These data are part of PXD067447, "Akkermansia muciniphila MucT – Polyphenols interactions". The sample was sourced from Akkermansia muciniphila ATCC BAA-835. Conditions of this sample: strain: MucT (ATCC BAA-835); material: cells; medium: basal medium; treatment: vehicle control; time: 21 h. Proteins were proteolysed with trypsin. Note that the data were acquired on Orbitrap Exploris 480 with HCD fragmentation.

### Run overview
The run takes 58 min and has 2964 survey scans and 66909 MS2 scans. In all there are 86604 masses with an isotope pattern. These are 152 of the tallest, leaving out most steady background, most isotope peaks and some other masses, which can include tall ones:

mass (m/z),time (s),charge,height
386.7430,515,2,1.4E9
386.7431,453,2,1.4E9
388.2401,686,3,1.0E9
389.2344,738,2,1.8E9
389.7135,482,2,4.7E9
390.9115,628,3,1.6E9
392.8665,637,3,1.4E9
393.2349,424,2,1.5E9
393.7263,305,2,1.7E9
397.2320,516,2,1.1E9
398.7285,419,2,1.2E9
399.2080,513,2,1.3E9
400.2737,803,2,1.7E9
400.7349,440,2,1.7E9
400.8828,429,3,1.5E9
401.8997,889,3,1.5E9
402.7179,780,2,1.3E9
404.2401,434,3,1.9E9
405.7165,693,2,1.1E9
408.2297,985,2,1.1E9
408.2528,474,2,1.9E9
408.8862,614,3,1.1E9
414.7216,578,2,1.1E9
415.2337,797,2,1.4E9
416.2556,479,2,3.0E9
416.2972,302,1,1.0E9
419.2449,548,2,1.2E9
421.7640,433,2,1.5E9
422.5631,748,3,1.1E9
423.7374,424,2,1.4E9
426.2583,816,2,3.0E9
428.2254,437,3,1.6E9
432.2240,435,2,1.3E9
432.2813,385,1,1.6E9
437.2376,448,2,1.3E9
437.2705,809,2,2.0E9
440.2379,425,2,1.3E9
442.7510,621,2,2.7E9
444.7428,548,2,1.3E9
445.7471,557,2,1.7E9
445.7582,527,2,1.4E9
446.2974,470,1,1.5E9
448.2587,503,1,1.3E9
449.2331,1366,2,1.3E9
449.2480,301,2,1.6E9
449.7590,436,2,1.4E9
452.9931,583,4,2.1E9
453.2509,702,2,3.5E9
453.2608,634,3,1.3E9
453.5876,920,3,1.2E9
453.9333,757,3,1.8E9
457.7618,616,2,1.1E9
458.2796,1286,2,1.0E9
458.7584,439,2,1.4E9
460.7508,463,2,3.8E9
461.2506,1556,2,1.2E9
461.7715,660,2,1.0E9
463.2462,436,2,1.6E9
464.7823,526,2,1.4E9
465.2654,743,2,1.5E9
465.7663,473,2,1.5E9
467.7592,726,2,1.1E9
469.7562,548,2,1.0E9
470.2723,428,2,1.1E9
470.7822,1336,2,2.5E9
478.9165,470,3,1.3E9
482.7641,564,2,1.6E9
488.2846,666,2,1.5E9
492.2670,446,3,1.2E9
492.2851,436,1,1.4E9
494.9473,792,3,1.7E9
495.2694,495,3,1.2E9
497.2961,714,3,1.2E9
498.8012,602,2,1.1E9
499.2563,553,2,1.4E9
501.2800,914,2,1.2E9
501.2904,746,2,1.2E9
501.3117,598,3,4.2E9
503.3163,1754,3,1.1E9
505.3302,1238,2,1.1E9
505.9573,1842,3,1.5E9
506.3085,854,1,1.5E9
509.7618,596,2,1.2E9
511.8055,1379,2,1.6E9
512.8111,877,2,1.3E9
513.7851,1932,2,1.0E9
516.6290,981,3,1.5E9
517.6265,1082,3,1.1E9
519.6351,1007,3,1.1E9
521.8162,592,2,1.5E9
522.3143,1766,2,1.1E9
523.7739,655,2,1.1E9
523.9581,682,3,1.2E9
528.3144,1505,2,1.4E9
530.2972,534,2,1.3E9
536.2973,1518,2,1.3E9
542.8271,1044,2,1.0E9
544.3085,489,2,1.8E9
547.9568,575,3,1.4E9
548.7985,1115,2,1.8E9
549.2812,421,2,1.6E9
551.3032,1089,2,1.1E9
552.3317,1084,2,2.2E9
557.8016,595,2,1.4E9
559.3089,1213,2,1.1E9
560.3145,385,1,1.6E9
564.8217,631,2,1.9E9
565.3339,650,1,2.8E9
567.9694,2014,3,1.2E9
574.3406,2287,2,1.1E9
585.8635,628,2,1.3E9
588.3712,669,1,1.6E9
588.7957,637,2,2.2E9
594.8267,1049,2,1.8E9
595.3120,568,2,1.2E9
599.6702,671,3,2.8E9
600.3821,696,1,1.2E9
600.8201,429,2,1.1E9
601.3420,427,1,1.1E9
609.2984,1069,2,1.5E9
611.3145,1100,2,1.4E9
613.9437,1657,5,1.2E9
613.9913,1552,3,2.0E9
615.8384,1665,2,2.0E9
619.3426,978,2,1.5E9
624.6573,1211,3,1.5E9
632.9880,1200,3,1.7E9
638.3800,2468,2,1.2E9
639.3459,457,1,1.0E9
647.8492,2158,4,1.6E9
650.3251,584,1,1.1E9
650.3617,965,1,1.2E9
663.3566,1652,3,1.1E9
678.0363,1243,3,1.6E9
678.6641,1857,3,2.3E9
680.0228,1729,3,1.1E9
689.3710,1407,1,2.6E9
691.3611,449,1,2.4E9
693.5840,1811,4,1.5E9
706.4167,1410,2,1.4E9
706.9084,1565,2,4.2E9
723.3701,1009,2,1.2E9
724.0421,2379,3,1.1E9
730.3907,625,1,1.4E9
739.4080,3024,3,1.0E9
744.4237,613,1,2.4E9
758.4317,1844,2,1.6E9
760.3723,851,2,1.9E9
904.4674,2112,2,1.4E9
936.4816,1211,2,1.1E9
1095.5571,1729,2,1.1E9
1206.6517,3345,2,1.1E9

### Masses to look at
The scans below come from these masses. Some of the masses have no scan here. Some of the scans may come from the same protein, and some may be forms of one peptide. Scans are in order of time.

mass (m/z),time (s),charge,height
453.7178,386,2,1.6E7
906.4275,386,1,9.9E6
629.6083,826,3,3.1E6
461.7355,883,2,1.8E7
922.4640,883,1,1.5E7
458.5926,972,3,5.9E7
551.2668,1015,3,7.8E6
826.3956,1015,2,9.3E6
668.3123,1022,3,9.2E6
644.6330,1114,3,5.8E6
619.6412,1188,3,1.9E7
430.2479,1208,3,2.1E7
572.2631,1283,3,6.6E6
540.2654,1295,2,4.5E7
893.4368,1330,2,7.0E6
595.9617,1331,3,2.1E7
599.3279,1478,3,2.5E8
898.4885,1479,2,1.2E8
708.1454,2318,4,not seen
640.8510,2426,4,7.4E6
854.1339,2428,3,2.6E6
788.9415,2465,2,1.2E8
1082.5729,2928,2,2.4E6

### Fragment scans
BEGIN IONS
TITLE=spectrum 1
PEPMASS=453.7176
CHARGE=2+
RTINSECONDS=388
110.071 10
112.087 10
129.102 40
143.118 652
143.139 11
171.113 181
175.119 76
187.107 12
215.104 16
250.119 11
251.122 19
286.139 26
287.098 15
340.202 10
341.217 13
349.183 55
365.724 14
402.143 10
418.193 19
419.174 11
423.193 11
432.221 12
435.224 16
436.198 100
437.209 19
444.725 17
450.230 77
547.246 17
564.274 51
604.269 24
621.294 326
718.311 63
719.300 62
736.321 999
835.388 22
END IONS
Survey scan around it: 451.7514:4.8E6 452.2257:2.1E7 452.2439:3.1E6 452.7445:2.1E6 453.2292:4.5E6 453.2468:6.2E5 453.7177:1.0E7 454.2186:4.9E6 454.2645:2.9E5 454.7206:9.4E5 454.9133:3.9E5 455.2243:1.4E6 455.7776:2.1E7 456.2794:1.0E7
Sequence: AVDGNTSSR (very high, 99%)
Protein: Serine/threonine protein kinase (Amuc_0196, B2UM91)
Fragment assignments: {"175.119": "y_1", "349.183": "y_3", "450.230": "y_4", "564.274": "y_5", "621.294": "y_6", "736.321": "y_7", "835.388": "y_8", "171.113": "b_2", "286.139": "b_3", "432.221": "y_4-H2O", "547.246": "y_5-NH3", "604.269": "y_6-NH3", "718.311": "y_7-H2O", "719.300": "y_7-NH3", "143.118": "a_2", "187.107": "internal VD-CO", "215.104": "internal VD", "287.098": "internal DGN", "112.087": "immonium R-NH3"}

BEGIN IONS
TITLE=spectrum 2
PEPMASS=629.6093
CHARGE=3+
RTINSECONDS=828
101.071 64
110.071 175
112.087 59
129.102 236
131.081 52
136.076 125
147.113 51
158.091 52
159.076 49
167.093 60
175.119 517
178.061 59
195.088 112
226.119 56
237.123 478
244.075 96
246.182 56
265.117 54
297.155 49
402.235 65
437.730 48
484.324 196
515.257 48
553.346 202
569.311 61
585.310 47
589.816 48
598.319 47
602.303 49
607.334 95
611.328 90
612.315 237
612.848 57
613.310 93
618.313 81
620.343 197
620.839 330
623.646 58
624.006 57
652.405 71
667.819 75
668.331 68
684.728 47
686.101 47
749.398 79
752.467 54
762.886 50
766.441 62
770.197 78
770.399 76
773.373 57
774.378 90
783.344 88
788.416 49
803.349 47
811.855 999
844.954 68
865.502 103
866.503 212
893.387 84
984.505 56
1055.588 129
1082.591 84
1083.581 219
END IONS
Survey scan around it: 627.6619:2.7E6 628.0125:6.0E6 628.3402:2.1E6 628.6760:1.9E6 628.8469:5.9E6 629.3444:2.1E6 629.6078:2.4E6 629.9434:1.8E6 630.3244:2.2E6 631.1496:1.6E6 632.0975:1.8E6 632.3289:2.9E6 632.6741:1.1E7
Sequence: TYGCQMNERDSEQVAR (high, 90%)
Protein: tRNA-2-methylthio-N(6)-dimethylallyladenosine synthase (miaB, B2UQE7)
Fragment assignments: {"175.119": "y_1", "783.344": "y_13^2+", "811.855": "y_14^2+", "893.387": "y_15^2+", "265.117": "b_2", "158.091": "y_1-NH3", "803.349": "y_14-NH3^2+", "237.123": "a_2", "101.071": "immonium Q", "112.087": "immonium R-NH3", "136.076": "immonium Y"}

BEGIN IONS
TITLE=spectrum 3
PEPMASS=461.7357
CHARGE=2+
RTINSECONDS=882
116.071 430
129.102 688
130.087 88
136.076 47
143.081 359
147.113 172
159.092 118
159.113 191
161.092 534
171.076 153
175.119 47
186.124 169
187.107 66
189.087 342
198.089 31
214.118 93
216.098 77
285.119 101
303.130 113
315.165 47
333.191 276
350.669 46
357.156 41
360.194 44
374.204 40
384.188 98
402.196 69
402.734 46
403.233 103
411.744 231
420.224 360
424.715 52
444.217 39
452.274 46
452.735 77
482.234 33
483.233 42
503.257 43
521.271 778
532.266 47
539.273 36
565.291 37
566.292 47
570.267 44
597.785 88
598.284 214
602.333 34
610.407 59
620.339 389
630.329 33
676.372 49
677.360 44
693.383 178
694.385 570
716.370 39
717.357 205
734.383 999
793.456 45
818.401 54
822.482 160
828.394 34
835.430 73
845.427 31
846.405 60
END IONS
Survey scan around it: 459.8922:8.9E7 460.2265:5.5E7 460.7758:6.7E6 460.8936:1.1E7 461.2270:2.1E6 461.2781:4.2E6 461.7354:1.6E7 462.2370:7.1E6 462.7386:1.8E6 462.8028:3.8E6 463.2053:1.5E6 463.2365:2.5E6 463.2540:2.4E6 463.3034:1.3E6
Sequence: STNVTSWK (very high, 99%)
Protein: Serine/threonine protein kinase (Amuc_0196, B2UM91)
Fragment assignments: {"147.113": "y_1", "333.191": "y_2", "420.224": "y_3", "521.271": "y_4", "620.339": "y_5", "734.383": "y_6", "835.430": "y_7", "189.087": "b_2", "303.130": "b_3", "402.196": "b_4", "129.102": "y_1-H2O", "130.087": "y_1-NH3", "503.257": "y_4-H2O", "602.333": "y_5-H2O", "716.370": "y_6-H2O", "717.357": "y_6-NH3", "818.401": "y_7-NH3", "171.076": "b_2-H2O", "285.119": "b_3-H2O", "384.188": "b_4-H2O", "161.092": "a_2", "374.204": "a_4", "186.124": "internal NV-CO", "198.089": "internal TN-H2O", "214.118": "internal NV", "216.098": "internal TN", "315.165": "internal TNV", "159.092": "immonium W"}

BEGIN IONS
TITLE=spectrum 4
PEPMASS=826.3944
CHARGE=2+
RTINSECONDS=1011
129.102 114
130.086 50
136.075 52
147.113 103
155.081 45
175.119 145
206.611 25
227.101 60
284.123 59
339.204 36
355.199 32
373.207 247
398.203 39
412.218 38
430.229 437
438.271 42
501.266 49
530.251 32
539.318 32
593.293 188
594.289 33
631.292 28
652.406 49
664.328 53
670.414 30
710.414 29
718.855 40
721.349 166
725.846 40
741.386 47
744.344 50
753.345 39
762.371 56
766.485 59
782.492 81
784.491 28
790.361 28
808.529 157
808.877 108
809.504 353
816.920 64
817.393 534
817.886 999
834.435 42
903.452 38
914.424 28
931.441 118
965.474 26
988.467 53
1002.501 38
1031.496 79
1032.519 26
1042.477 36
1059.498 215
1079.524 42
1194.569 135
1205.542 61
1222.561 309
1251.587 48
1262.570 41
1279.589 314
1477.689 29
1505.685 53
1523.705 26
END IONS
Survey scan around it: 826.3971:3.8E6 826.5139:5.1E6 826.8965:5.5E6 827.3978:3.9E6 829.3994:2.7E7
Sequence: QSSNRNMLGAYGPEK (very high, 99%)
Protein: Serine/threonine protein kinase (Amuc_0196, B2UM91)
Fragment assignments: {"147.113": "y_1", "373.207": "y_3", "430.229": "y_4", "593.293": "y_5", "664.328": "y_6", "721.349": "y_7", "834.435": "y_8", "965.474": "y_9", "1079.524": "y_10", "718.855": "y_13^2+", "1523.705": "y_14", "762.371": "y_14^2+", "931.441": "b_8", "988.467": "b_9", "1059.498": "b_10", "530.251": "b_10^2+", "1222.561": "b_11", "1279.589": "b_12", "1505.685": "b_14", "753.345": "b_14^2+", "129.102": "y_1-H2O", "130.086": "y_1-NH3", "355.199": "y_3-H2O", "412.218": "y_4-H2O", "914.424": "b_8-NH3", "1042.477": "b_10-NH3", "1205.542": "b_11-NH3", "1262.570": "b_12-NH3", "631.292": "b_12-H2O^2+", "744.344": "b_14-H2O^2+", "903.452": "a_8", "1194.569": "a_11", "1251.587": "a_12", "1477.689": "a_14", "817.393": "parent-H2O^2+", "817.886": "parent-NH3^2+", "155.081": "internal GP", "227.101": "internal PE", "284.123": "internal GPE", "136.075": "immonium Y"}

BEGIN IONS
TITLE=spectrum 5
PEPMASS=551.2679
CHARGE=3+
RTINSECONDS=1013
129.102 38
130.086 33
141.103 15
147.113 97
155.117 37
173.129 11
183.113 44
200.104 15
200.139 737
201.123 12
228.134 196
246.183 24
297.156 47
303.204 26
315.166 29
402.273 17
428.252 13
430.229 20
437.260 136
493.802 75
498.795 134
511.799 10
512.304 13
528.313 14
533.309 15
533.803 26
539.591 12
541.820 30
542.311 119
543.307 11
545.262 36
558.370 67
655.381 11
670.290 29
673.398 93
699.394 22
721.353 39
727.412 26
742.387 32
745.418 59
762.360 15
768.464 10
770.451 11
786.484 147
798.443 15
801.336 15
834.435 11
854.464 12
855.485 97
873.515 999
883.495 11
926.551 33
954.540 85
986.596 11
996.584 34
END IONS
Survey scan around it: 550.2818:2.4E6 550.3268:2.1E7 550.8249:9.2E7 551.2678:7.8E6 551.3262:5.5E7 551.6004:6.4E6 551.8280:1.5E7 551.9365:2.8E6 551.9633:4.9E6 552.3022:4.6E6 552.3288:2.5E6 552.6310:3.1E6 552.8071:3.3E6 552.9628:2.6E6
Same neutral mass as scan 4, at another charge and at about the same time. Shared peaks include scan 4's y_1, y_4, y_7, y_8 and y_14^2+.
Sequence: QSSNRNMLGAYGPEK (high, 90%)
Protein: Serine/threonine protein kinase (Amuc_0196, B2UM91)
Fragment assignments: {"147.113": "y_1", "430.229": "y_4", "721.353": "y_7", "834.435": "y_8", "762.360": "y_14^2+", "129.102": "y_1-H2O", "130.086": "y_1-NH3", "670.290": "b_6-NH3", "801.336": "b_7-NH3", "545.262": "parent-H2O^3+"}

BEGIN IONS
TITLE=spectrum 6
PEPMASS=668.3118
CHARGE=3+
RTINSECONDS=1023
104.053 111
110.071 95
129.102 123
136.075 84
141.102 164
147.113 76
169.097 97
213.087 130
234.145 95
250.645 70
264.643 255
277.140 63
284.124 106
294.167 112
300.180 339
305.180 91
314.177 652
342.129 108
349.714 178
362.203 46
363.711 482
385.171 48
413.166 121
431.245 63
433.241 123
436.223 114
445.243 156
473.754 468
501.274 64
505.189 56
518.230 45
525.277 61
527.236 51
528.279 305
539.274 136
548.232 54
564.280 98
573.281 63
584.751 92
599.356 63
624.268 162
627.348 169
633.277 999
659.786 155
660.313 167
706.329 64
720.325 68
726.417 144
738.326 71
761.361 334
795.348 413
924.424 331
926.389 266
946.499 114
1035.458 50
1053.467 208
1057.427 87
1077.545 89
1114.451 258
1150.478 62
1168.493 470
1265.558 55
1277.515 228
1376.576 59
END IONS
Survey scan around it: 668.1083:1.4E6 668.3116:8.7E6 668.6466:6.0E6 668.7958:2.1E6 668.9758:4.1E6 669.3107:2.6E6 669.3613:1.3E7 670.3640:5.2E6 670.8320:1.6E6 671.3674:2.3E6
Sequence: HRPHVVYGMMGC[+71.0371]MAQSK (moderate, 75%) / something else (very low, 25%)
Protein: tRNA-2-methylthio-N(6)-dimethylallyladenosine synthase (miaB, B2UQE7), if the peptide is right
Fragment assignments: {"147.113": "y_1", "234.145": "y_2", "362.203": "y_3", "433.241": "y_4", "564.280": "y_5", "738.326": "y_6", "795.348": "y_7", "926.389": "y_8", "1057.427": "y_9", "1114.451": "y_10", "1277.515": "y_11", "1376.576": "y_12", "294.167": "b_2", "528.279": "b_4", "264.643": "b_4^2+", "627.348": "b_5", "314.177": "b_5^2+", "726.417": "b_6", "363.711": "b_6^2+", "445.243": "b_7^2+", "946.499": "b_8", "473.754": "b_8^2+", "1077.545": "b_9", "539.274": "b_9^2+", "720.325": "b_12^2+", "129.102": "y_1-H2O", "924.424": "y_16-H2O^2+", "277.140": "b_2-NH3", "599.356": "a_5", "505.189": "internal C[+71.0371]MAQ", "104.053": "immonium M", "110.071": "immonium H", "136.075": "immonium Y"}

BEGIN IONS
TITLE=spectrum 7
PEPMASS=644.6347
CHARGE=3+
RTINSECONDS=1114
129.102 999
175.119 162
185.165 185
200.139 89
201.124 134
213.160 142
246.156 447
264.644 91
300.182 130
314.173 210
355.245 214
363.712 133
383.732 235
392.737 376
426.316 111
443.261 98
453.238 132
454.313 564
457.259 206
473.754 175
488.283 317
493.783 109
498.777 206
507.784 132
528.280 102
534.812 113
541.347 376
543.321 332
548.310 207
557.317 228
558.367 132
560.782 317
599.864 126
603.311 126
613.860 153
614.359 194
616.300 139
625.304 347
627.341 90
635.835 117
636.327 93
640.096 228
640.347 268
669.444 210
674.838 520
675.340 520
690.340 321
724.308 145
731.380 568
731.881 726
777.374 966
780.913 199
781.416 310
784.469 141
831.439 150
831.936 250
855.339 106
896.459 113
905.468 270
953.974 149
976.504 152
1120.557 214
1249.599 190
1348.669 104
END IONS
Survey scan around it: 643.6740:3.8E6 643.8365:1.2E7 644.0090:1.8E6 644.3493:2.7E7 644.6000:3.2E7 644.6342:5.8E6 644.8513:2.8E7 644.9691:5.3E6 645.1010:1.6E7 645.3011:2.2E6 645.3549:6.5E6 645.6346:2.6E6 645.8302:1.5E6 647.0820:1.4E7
Sequence: HRPHVVYGMMGCMAQSK (high, 90%)
Protein: tRNA-2-methylthio-N(6)-dimethylallyladenosine synthase (miaB, B2UQE7)
Fragment assignments: {"724.308": "y_7", "855.339": "y_8", "528.280": "b_4", "264.644": "b_4^2+", "627.341": "b_5", "314.173": "b_5^2+", "363.712": "b_6^2+", "473.754": "b_8^2+", "129.102": "y_1-H2O"}
Likely interfering peptide: RVVVSKDETVIVEGSAKSSDIEAR [z=4] - y_1 175.119, y_2 246.156, b_3 355.245, b_4 454.313, y_4 488.283, b_5 541.347, y_5 603.311, b_6 669.444, y_6 690.340, y_7 777.374, b_7 784.469, y_8 905.468, y_9 976.504, y_11 1120.557, y_12 1249.599, y_13 1348.669

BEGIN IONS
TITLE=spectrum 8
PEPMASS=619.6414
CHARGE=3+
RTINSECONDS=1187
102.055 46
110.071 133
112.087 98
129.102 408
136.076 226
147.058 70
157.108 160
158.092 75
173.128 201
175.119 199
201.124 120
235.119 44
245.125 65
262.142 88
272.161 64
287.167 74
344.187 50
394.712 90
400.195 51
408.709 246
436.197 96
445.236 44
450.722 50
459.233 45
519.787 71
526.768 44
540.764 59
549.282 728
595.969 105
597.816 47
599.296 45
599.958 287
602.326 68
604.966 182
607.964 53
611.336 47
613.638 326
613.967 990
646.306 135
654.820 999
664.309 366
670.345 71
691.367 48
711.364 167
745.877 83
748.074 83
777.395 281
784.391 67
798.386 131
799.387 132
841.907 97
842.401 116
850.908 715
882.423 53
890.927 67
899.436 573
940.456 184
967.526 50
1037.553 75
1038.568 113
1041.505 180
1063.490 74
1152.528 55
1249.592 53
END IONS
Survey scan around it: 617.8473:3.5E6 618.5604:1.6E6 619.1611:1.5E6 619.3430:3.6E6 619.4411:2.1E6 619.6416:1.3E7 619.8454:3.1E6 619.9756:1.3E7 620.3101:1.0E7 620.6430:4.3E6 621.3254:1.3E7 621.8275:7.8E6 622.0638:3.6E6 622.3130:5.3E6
Sequence: RPYRNETYLDLC[+71.0371]SR (moderate, 75%) / something else (very low, 25%)
Protein: tRNA-2-methylthio-N(6)-dimethylallyladenosine synthase (miaB, B2UQE7), if the peptide is right
Fragment assignments: {"175.119": "y_1", "436.197": "y_3", "549.282": "y_4", "664.309": "y_5", "777.395": "y_6", "940.456": "y_7", "1041.505": "y_8", "850.908": "y_13^2+", "287.167": "b_4^2+", "344.187": "b_5^2+", "408.709": "b_6^2+", "459.233": "b_7^2+", "540.764": "b_8^2+", "654.820": "b_10^2+", "711.364": "b_11^2+", "798.386": "b_12^2+", "841.907": "b_13^2+", "157.108": "y_1-H2O", "158.092": "y_1-NH3", "245.125": "y_2-NH3", "1152.528": "y_9-H2O", "842.401": "y_13-NH3^2+", "400.195": "b_3-NH3", "670.345": "b_5-NH3", "799.387": "b_6-NH3", "450.722": "b_7-NH3^2+", "1063.490": "b_8-NH3", "613.638": "parent-H2O^3+", "613.967": "parent-NH3^3+", "102.055": "immonium E", "112.087": "immonium R-NH3", "136.076": "immonium Y"}

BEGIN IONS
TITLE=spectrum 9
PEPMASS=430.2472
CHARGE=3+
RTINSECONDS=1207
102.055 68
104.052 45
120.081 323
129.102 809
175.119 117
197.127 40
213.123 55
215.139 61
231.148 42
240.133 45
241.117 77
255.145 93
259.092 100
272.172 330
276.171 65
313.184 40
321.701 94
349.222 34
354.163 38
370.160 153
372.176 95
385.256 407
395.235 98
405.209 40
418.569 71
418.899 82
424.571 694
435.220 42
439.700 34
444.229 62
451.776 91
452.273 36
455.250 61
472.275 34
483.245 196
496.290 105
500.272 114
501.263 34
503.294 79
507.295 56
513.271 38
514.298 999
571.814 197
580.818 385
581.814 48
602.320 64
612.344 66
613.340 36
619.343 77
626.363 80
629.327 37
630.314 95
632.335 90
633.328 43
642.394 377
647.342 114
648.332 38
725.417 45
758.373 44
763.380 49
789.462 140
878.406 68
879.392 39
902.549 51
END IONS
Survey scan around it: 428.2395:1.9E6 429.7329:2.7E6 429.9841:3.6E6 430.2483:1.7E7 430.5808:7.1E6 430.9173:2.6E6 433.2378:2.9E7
Sequence: KEELFKELPR (very high, 99%)
Protein: tRNA-2-methylthio-N(6)-dimethylallyladenosine synthase (miaB, B2UQE7)
Fragment assignments: {"175.119": "y_1", "272.172": "y_2", "385.256": "y_3", "514.298": "y_4", "642.394": "y_5", "321.701": "y_5^2+", "789.462": "y_6", "395.235": "y_6^2+", "902.549": "y_7", "451.776": "y_7^2+", "580.818": "y_9^2+", "500.272": "b_4", "647.342": "b_5", "255.145": "y_2-NH3", "496.290": "y_4-H2O", "313.184": "y_5-NH3^2+", "507.295": "y_8-H2O^2+", "571.814": "y_9-H2O^2+", "240.133": "b_2-H2O", "241.117": "b_2-NH3", "370.160": "b_3-NH3", "483.245": "b_4-NH3", "629.327": "b_5-H2O", "630.314": "b_5-NH3", "444.229": "b_7-NH3^2+", "472.275": "a_4", "619.343": "a_5", "424.571": "parent-NH3^3+", "259.092": "internal EE", "276.171": "internal FK", "354.163": "internal EEL-H2O", "372.176": "internal EEL", "102.055": "immonium E", "120.081": "immonium F"}

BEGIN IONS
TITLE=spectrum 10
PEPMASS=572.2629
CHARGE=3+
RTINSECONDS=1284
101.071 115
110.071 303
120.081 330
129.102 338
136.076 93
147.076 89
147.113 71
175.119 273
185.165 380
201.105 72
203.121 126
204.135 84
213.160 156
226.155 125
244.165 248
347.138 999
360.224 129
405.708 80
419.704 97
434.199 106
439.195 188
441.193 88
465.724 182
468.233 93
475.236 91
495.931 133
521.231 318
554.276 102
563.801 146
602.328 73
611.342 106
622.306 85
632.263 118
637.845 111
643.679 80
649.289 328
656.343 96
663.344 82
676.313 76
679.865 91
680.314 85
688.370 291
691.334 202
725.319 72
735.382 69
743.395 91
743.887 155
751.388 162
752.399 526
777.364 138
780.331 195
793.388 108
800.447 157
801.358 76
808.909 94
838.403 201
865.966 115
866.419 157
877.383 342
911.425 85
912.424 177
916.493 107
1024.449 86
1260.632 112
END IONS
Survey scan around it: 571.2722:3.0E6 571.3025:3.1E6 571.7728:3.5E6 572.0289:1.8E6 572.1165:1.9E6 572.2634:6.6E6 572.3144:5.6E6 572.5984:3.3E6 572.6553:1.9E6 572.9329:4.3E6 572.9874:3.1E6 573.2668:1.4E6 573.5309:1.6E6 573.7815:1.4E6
Sequence: LCSHIHFPMQSGSDR (very high, 99%)
Protein: tRNA-2-methylthio-N(6)-dimethylallyladenosine synthase (miaB, B2UQE7)
Fragment assignments: {"175.119": "y_1", "434.199": "y_4", "521.231": "y_5", "649.289": "y_6", "780.331": "y_7", "877.383": "y_8", "439.195": "y_8^2+", "1024.449": "y_9", "801.358": "y_14^2+", "441.193": "b_4", "554.276": "b_5", "691.334": "b_6", "838.403": "b_7", "419.704": "b_7^2+", "468.233": "b_8^2+", "632.263": "y_6-NH3", "663.344": "a_6", "347.138": "internal MQS", "101.071": "immonium Q", "110.071": "immonium H", "120.081": "immonium F"}

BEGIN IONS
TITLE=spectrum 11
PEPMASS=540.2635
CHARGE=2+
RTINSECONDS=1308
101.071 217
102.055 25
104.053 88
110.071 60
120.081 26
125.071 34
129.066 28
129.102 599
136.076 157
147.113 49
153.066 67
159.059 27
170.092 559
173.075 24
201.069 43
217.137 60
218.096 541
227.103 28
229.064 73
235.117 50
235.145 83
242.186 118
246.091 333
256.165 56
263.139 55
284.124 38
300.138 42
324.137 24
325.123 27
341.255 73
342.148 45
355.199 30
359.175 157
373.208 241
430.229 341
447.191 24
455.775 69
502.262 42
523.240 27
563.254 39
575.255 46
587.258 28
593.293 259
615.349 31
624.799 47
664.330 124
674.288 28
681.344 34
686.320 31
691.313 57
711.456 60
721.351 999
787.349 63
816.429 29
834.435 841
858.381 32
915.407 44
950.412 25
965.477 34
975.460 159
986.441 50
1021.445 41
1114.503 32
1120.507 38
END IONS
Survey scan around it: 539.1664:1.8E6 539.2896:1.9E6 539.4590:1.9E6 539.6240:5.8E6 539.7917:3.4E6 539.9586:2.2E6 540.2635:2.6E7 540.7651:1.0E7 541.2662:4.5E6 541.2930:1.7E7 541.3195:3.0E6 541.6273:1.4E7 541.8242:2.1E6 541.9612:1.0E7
Against scan 4, this peptide measures about 572.26 Da lighter. Shared peaks include scan 4's y_1, y_3, y_4, y_5, y_6, y_7, y_8 and y_9. Moved by the same mass: scan 4's b_8 to 359.175 (b_3 here).
Sequence: NMLGAYGPEK (very high, 99%)
Protein: Serine/threonine protein kinase (Amuc_0196, B2UM91)
Fragment assignments: {"147.113": "y_1", "373.208": "y_3", "430.229": "y_4", "593.293": "y_5", "664.330": "y_6", "721.351": "y_7", "834.435": "y_8", "965.477": "y_9", "246.091": "b_2", "359.175": "b_3", "129.102": "y_1-H2O", "355.199": "y_3-H2O", "816.429": "y_8-H2O", "229.064": "b_2-NH3", "342.148": "b_3-NH3", "787.349": "b_8-NH3", "915.407": "b_9-H2O", "218.096": "a_2", "101.071": "internal GA-CO", "129.066": "internal GA", "227.103": "internal PE", "284.124": "internal GPE", "447.191": "internal YGPE", "102.055": "immonium E", "104.053": "immonium M", "136.076": "immonium Y"}

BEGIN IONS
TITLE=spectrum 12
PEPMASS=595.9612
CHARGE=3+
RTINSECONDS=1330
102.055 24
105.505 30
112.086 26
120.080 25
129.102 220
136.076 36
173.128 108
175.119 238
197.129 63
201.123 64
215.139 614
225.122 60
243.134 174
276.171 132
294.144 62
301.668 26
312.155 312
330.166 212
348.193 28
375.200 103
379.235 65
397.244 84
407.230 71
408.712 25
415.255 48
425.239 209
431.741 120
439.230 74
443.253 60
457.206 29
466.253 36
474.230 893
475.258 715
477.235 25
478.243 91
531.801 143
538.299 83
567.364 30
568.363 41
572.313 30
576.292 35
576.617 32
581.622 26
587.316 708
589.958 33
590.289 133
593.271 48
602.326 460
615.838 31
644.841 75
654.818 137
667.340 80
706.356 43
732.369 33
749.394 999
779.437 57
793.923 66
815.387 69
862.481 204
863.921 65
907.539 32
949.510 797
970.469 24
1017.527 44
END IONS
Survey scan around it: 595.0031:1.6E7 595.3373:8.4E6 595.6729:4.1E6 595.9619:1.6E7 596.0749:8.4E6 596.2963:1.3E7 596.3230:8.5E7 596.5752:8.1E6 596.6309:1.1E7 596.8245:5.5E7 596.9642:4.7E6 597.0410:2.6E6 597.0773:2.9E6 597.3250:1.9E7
Sequence: RPYRNETYLDLCSR (high, 90%)
Protein: tRNA-2-methylthio-N(6)-dimethylallyladenosine synthase (miaB, B2UQE7)
Fragment assignments: {"175.119": "y_1", "478.243": "y_4", "593.271": "y_5", "706.356": "y_6", "970.469": "y_8", "815.387": "y_13^2+", "408.712": "b_6^2+", "654.818": "b_10^2+", "589.958": "parent-H2O^3+", "590.289": "parent-NH3^3+", "102.055": "immonium E", "112.086": "immonium R-NH3", "136.076": "immonium Y"}
Likely interfering peptide: EISIFKPSDR [z=2] - b_2 243.134, b_3 330.166, b_4 443.253, y_4 474.230, y_5 602.326, y_6 749.394, y_7 862.481, y_8 949.510, b_9 1017.527

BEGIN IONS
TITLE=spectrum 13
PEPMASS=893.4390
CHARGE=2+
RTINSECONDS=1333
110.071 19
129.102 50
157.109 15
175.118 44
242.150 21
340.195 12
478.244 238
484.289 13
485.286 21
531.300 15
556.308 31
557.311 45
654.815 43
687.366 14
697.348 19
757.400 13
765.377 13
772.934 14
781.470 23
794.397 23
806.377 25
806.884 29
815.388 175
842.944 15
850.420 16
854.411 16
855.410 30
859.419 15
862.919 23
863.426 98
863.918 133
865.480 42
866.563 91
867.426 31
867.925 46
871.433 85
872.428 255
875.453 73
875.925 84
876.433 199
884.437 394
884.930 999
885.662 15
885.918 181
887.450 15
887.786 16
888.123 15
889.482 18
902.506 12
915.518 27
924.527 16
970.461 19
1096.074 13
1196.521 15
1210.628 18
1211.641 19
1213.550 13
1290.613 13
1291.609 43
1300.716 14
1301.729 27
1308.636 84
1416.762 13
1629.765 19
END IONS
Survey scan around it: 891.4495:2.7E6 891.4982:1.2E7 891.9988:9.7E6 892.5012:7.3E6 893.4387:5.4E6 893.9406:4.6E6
The same neutral mass as scan 12, at another charge and at about the same time. The peaks in common include scan 12's b_10^2+, y_1, y_4, y_8 and y_13^2+.
Sequence: RPYRNETYLDLCSR (high, 90%)
Protein: tRNA-2-methylthio-N(6)-dimethylallyladenosine synthase (miaB, B2UQE7)
Fragment assignments: {"175.118": "y_1", "478.244": "y_4", "970.461": "y_8", "1213.550": "y_10", "1629.765": "y_13", "815.388": "y_13^2+", "687.366": "b_5", "1308.636": "b_10", "654.815": "b_10^2+", "806.377": "b_13^2+", "157.109": "y_1-H2O", "1196.521": "y_10-NH3", "806.884": "y_13-NH3^2+", "1290.613": "b_10-H2O", "1291.609": "b_10-NH3", "884.437": "parent-H2O^2+", "884.930": "parent-NH3^2+"}

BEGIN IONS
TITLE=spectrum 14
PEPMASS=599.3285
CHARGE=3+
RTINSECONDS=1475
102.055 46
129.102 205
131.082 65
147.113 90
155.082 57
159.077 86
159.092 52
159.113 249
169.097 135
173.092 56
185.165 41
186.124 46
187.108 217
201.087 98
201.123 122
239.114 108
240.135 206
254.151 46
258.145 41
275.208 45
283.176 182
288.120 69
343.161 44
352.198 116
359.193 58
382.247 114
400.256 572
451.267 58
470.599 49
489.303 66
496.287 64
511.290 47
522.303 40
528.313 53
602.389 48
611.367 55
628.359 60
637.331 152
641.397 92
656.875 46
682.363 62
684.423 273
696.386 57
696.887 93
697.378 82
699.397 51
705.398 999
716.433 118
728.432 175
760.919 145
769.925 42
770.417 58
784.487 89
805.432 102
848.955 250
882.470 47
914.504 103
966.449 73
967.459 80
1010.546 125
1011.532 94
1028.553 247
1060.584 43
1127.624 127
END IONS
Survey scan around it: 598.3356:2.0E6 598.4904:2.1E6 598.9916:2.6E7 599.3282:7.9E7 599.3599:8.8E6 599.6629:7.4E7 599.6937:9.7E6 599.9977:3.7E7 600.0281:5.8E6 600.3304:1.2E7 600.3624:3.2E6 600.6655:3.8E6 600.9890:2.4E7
Sequence: VSAEPGKVNWSLQPGVK (very high, 99%)
Protein: Serine/threonine protein kinase (Amuc_0196, B2UM91)
Fragment assignments: {"147.113": "y_1", "400.256": "y_4", "528.313": "y_5", "641.397": "y_6", "728.432": "y_7", "914.504": "y_8", "1028.553": "y_9", "1127.624": "y_10", "628.359": "y_11^2+", "656.875": "y_12^2+", "705.398": "y_13^2+", "769.925": "y_14^2+", "805.432": "y_15^2+", "848.955": "y_16^2+", "187.108": "b_2", "258.145": "b_3", "882.470": "b_9", "129.102": "y_1-H2O", "382.247": "y_4-H2O", "511.290": "y_5-NH3", "1010.546": "y_9-H2O", "1011.532": "y_9-NH3", "696.386": "y_13-H2O^2+", "696.887": "y_13-NH3^2+", "760.919": "y_14-H2O^2+", "169.097": "b_2-H2O", "240.135": "b_3-H2O", "159.113": "a_2", "131.082": "internal SA-CO", "155.082": "internal PG", "159.077": "internal SA", "173.092": "internal AE-CO", "186.124": "internal GK", "201.087": "internal AE", "201.123": "internal SL", "254.151": "internal PGV", "283.176": "internal PGK", "288.120": "internal SAE", "496.287": "internal PGKVN", "682.363": "internal PGKVNW", "102.055": "immonium E", "159.092": "immonium W"}

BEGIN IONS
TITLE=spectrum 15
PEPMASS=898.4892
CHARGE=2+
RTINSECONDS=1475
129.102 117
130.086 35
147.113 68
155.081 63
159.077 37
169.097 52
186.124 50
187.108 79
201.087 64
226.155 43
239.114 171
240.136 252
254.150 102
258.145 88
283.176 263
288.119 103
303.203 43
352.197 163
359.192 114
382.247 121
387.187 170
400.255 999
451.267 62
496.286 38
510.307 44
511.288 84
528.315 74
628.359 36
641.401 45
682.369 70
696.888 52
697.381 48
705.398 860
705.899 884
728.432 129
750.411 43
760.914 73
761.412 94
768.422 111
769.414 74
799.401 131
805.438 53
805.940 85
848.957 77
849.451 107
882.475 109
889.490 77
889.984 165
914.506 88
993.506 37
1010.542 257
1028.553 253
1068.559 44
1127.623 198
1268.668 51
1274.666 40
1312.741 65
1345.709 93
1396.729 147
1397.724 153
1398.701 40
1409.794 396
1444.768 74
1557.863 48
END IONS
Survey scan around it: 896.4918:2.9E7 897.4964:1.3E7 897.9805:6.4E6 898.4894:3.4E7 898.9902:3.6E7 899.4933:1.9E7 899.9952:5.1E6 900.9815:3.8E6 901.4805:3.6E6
The same neutral mass as scan 14, in a different charge state and at about the same time. The peaks in common include scan 14's y_7, y_8, y_9, y_10, y_11^2+, y_13^2+, y_15^2+ and y_16^2+.
Sequence: VSAEPGKVNWSLQPGVK (very high, 99%)
Protein: Serine/threonine protein kinase (Amuc_0196, B2UM91)
Fragment assignments: {"147.113": "y_1", "303.203": "y_3", "400.255": "y_4", "528.315": "y_5", "641.401": "y_6", "728.432": "y_7", "914.506": "y_8", "1028.553": "y_9", "1127.623": "y_10", "628.359": "y_11^2+", "1312.741": "y_12", "1409.794": "y_13", "705.398": "y_13^2+", "805.438": "y_15^2+", "848.957": "y_16^2+", "187.108": "b_2", "258.145": "b_3", "387.187": "b_4", "768.422": "b_8", "882.475": "b_9", "1068.559": "b_10", "1268.668": "b_12", "1396.729": "b_13", "129.102": "y_1-H2O", "130.086": "y_1-NH3", "382.247": "y_4-H2O", "511.288": "y_5-NH3", "1010.542": "y_9-H2O", "696.888": "y_13-NH3^2+", "760.914": "y_14-H2O^2+", "761.412": "y_14-NH3^2+", "169.097": "b_2-H2O", "240.136": "b_3-H2O", "750.411": "b_8-H2O", "359.192": "a_4", "889.490": "parent-H2O^2+", "889.984": "parent-NH3^2+", "155.081": "internal PG", "159.077": "internal SA", "186.124": "internal GK", "201.087": "internal AE", "254.150": "internal PGV", "283.176": "internal PGK", "288.119": "internal SAE", "496.286": "internal PGKVN", "682.369": "internal PGKVNW", "705.899": "y_13^2+ 13C", "805.940": "y_15^2+ 13C", "849.451": "y_16^2+ 13C", "1397.724": "b_13 13C"}

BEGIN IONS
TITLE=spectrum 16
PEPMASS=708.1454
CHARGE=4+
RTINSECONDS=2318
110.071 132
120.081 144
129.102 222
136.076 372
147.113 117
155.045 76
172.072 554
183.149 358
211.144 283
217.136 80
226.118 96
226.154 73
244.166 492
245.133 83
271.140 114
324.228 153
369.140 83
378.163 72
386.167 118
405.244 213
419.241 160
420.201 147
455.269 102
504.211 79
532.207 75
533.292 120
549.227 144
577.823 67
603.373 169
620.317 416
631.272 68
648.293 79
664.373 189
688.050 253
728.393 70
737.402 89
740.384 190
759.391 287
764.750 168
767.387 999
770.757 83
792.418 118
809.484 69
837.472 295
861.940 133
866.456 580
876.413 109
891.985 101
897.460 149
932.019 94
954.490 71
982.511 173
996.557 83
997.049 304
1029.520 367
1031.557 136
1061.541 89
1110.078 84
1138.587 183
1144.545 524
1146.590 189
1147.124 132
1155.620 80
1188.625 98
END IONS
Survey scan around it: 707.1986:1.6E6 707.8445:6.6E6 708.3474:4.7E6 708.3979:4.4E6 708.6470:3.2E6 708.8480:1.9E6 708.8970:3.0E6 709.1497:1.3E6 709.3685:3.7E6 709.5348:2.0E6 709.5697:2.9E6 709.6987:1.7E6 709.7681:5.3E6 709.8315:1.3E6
Sequence: IRFVSPHPIGFRQDLVQAFTYLPK (high, 90%)
Protein: tRNA-2-methylthio-N(6)-dimethylallyladenosine synthase (miaB, B2UQE7)
Fragment assignments: {"147.113": "y_1", "244.166": "y_2", "891.985": "y_15^2+", "997.049": "y_17^2+", "837.472": "b_7", "419.241": "b_7^2+", "932.019": "b_16^2+", "664.373": "b_17^3+", "688.050": "b_18^3+", "1155.620": "b_20^2+", "770.757": "b_20^3+", "129.102": "y_1-H2O", "226.154": "y_2-H2O", "1147.124": "b_20-NH3^2+", "809.484": "a_7", "110.071": "immonium H", "120.081": "immonium F", "136.076": "immonium Y"}
Likely interfering peptide: GNVDYVFSLMNR [z=2] - b_2 172.072, b_3 271.140, b_4 386.167, y_3 420.201, b_5 549.227, y_5 620.317, y_6 767.387, y_7 866.456, y_8 1029.520, y_9 1144.545

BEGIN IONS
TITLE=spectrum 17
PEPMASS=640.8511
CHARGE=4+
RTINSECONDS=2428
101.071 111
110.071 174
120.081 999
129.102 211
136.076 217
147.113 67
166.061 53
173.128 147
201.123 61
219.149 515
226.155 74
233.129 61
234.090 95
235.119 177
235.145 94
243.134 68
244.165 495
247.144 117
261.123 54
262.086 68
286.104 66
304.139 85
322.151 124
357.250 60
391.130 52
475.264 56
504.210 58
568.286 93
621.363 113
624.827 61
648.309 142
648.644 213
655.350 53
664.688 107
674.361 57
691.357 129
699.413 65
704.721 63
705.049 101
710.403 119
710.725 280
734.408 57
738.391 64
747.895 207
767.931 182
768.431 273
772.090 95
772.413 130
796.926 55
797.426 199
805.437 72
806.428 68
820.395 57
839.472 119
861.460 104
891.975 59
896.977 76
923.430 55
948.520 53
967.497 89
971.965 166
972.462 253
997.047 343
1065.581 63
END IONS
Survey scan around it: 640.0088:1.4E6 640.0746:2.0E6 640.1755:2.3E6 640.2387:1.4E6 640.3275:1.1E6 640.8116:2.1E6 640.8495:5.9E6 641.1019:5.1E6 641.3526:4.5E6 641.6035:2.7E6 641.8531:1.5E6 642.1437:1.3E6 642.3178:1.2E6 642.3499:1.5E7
Against scan 16, the neutral mass is about 269.18 Da lighter. The peaks in common include scan 16's y_1, y_2, y_15^2+ and y_17^2+. Shifted by that mass, divided by the ion's charge: that scan's b_7 to 568.286 (b_5 here), b_16^2+ to 797.426 (b_14^2+ here).
Sequence: FVSPHPIGFRQDLVQAFTYLPK (very high, 99%)
Protein: tRNA-2-methylthio-N(6)-dimethylallyladenosine synthase (miaB, B2UQE7)
Fragment assignments: {"147.113": "y_1", "244.165": "y_2", "357.250": "y_3", "621.363": "y_5", "768.431": "y_6", "839.472": "y_7", "891.975": "y_15^2+", "948.520": "y_16^2+", "997.047": "y_17^2+", "1065.581": "y_18^2+", "710.725": "y_18^3+", "772.090": "y_20^3+", "247.144": "b_2", "568.286": "b_5", "691.357": "b_12^2+", "747.895": "b_13^2+", "797.426": "b_14^2+", "861.460": "b_15^2+", "896.977": "b_16^2+", "805.437": "b_21^3+", "129.102": "y_1-H2O", "226.155": "y_2-H2O", "475.264": "y_8-H2O^2+", "624.827": "b_11-H2O^2+", "219.149": "a_2", "235.119": "internal PH", "304.139": "internal SPH-H2O", "322.151": "internal SPH", "101.071": "immonium Q", "110.071": "immonium H", "120.081": "immonium F", "136.076": "immonium Y"}

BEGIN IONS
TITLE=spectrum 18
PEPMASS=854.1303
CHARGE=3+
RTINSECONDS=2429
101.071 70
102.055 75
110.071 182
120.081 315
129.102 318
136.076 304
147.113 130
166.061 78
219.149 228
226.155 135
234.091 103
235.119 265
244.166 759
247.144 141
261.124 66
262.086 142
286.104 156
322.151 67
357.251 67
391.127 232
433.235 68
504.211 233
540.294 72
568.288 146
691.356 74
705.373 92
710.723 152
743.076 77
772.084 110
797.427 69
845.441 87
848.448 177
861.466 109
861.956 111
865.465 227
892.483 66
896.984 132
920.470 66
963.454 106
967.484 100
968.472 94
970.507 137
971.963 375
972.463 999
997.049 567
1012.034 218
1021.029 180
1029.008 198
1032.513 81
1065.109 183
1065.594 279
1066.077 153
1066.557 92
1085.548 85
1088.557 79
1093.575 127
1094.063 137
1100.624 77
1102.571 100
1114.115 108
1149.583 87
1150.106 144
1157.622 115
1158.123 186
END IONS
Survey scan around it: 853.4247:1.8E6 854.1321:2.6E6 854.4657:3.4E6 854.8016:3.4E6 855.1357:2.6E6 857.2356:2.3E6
Same neutral mass as scan 17, at another charge and at about the same time. Shared peaks include that scan's b_15^2+, b_16^2+, y_1, y_2, y_3, y_17^2+, y_18^2+ and y_20^3+.
Sequence: FVSPHPIGFRQDLVQAFTYLPK (very high, 99%)
Protein: tRNA-2-methylthio-N(6)-dimethylallyladenosine synthase (miaB, B2UQE7)
Fragment assignments: {"147.113": "y_1", "244.166": "y_2", "357.251": "y_3", "997.049": "y_17^2+", "1065.594": "y_18^2+", "1114.115": "y_19^2+", "743.076": "y_19^3+", "1157.622": "y_20^2+", "772.084": "y_20^3+", "247.144": "b_2", "568.288": "b_5", "691.356": "b_12^2+", "797.427": "b_14^2+", "861.466": "b_15^2+", "896.984": "b_16^2+", "970.507": "b_17^2+", "1021.029": "b_18^2+", "1102.571": "b_19^2+", "129.102": "y_1-H2O", "226.155": "y_2-H2O", "1012.034": "b_18-H2O^2+", "1093.575": "b_19-H2O^2+", "1094.063": "b_19-NH3^2+", "1150.106": "b_20-H2O^2+", "219.149": "a_2", "540.294": "a_5", "848.448": "parent-NH3^3+", "235.119": "internal PH", "322.151": "internal SPH", "101.071": "immonium Q", "110.071": "immonium H", "120.081": "immonium F", "136.076": "immonium Y", "1158.123": "y_20^2+ 13C"}

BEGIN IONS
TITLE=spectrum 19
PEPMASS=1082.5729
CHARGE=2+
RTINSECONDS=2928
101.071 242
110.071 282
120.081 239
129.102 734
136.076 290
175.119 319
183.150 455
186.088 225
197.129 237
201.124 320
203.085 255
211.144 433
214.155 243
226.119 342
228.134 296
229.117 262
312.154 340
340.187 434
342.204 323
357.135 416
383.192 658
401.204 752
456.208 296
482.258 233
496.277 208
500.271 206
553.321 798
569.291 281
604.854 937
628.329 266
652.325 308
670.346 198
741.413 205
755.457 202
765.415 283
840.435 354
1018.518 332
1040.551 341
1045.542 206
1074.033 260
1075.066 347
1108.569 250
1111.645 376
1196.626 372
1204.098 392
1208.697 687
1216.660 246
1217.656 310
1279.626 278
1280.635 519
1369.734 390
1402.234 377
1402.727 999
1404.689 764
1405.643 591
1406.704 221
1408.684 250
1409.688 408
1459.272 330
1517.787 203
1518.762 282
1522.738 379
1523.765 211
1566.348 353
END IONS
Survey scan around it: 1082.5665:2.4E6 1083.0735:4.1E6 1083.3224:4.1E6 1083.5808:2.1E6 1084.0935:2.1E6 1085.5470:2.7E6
Sequence: not identified

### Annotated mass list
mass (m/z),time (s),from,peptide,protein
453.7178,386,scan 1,AVDGNTSSR,Serine/threonine protein kinase (B2UM91)
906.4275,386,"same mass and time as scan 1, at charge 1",AVDGNTSSR,Serine/threonine protein kinase (B2UM91)
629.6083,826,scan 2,TYGCQMNERDSEQVAR,miaB
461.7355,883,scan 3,STNVTSWK,Serine/threonine protein kinase (B2UM91)
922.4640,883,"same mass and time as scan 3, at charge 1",STNVTSWK,Serine/threonine protein kinase (B2UM91)
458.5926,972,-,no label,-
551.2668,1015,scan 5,QSSNRNMLGAYGPEK,Serine/threonine protein kinase (B2UM91)
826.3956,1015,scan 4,QSSNRNMLGAYGPEK,Serine/threonine protein kinase (B2UM91)
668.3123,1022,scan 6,HRPHVVYGMMGC[+71.0371]MAQSK (uncertain),"miaB, if the peptide is right"
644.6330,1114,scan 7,HRPHVVYGMMGCMAQSK,miaB
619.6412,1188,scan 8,RPYRNETYLDLC[+71.0371]SR (uncertain),"miaB, if the peptide is right"
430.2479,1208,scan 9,KEELFKELPR,miaB
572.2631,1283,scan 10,LCSHIHFPMQSGSDR,miaB
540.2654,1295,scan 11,NMLGAYGPEK,Serine/threonine protein kinase (B2UM91)
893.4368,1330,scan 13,RPYRNETYLDLCSR,miaB
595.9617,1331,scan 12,RPYRNETYLDLCSR,miaB
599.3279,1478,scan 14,VSAEPGKVNWSLQPGVK,Serine/threonine protein kinase (B2UM91)
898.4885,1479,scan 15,VSAEPGKVNWSLQPGVK,Serine/threonine protein kinase (B2UM91)
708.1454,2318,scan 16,IRFVSPHPIGFRQDLVQAFTYLPK,miaB
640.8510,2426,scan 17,FVSPHPIGFRQDLVQAFTYLPK,miaB
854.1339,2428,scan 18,FVSPHPIGFRQDLVQAFTYLPK,miaB
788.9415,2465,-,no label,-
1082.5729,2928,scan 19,no label,-

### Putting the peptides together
- Scans 1, 3, 4, 5, 11, 14 and 15: 5 peptides of Serine/threonine protein kinase (Amuc_0196, B2UM91). These scans cover residues 377-393, 396-419 and 495-502 of its 547 residues.
- Scans 2, 7, 9, 10, 12, 13, 16, 17 and 18: 7 peptides of tRNA-2-methylthio-N(6)-dimethylallyladenosine synthase (miaB, B2UQE7). These scans cover residues 8-23, 70-96, 248-286 and 293-306 of its 458 residues. Scans 6 and 8 may belong here too.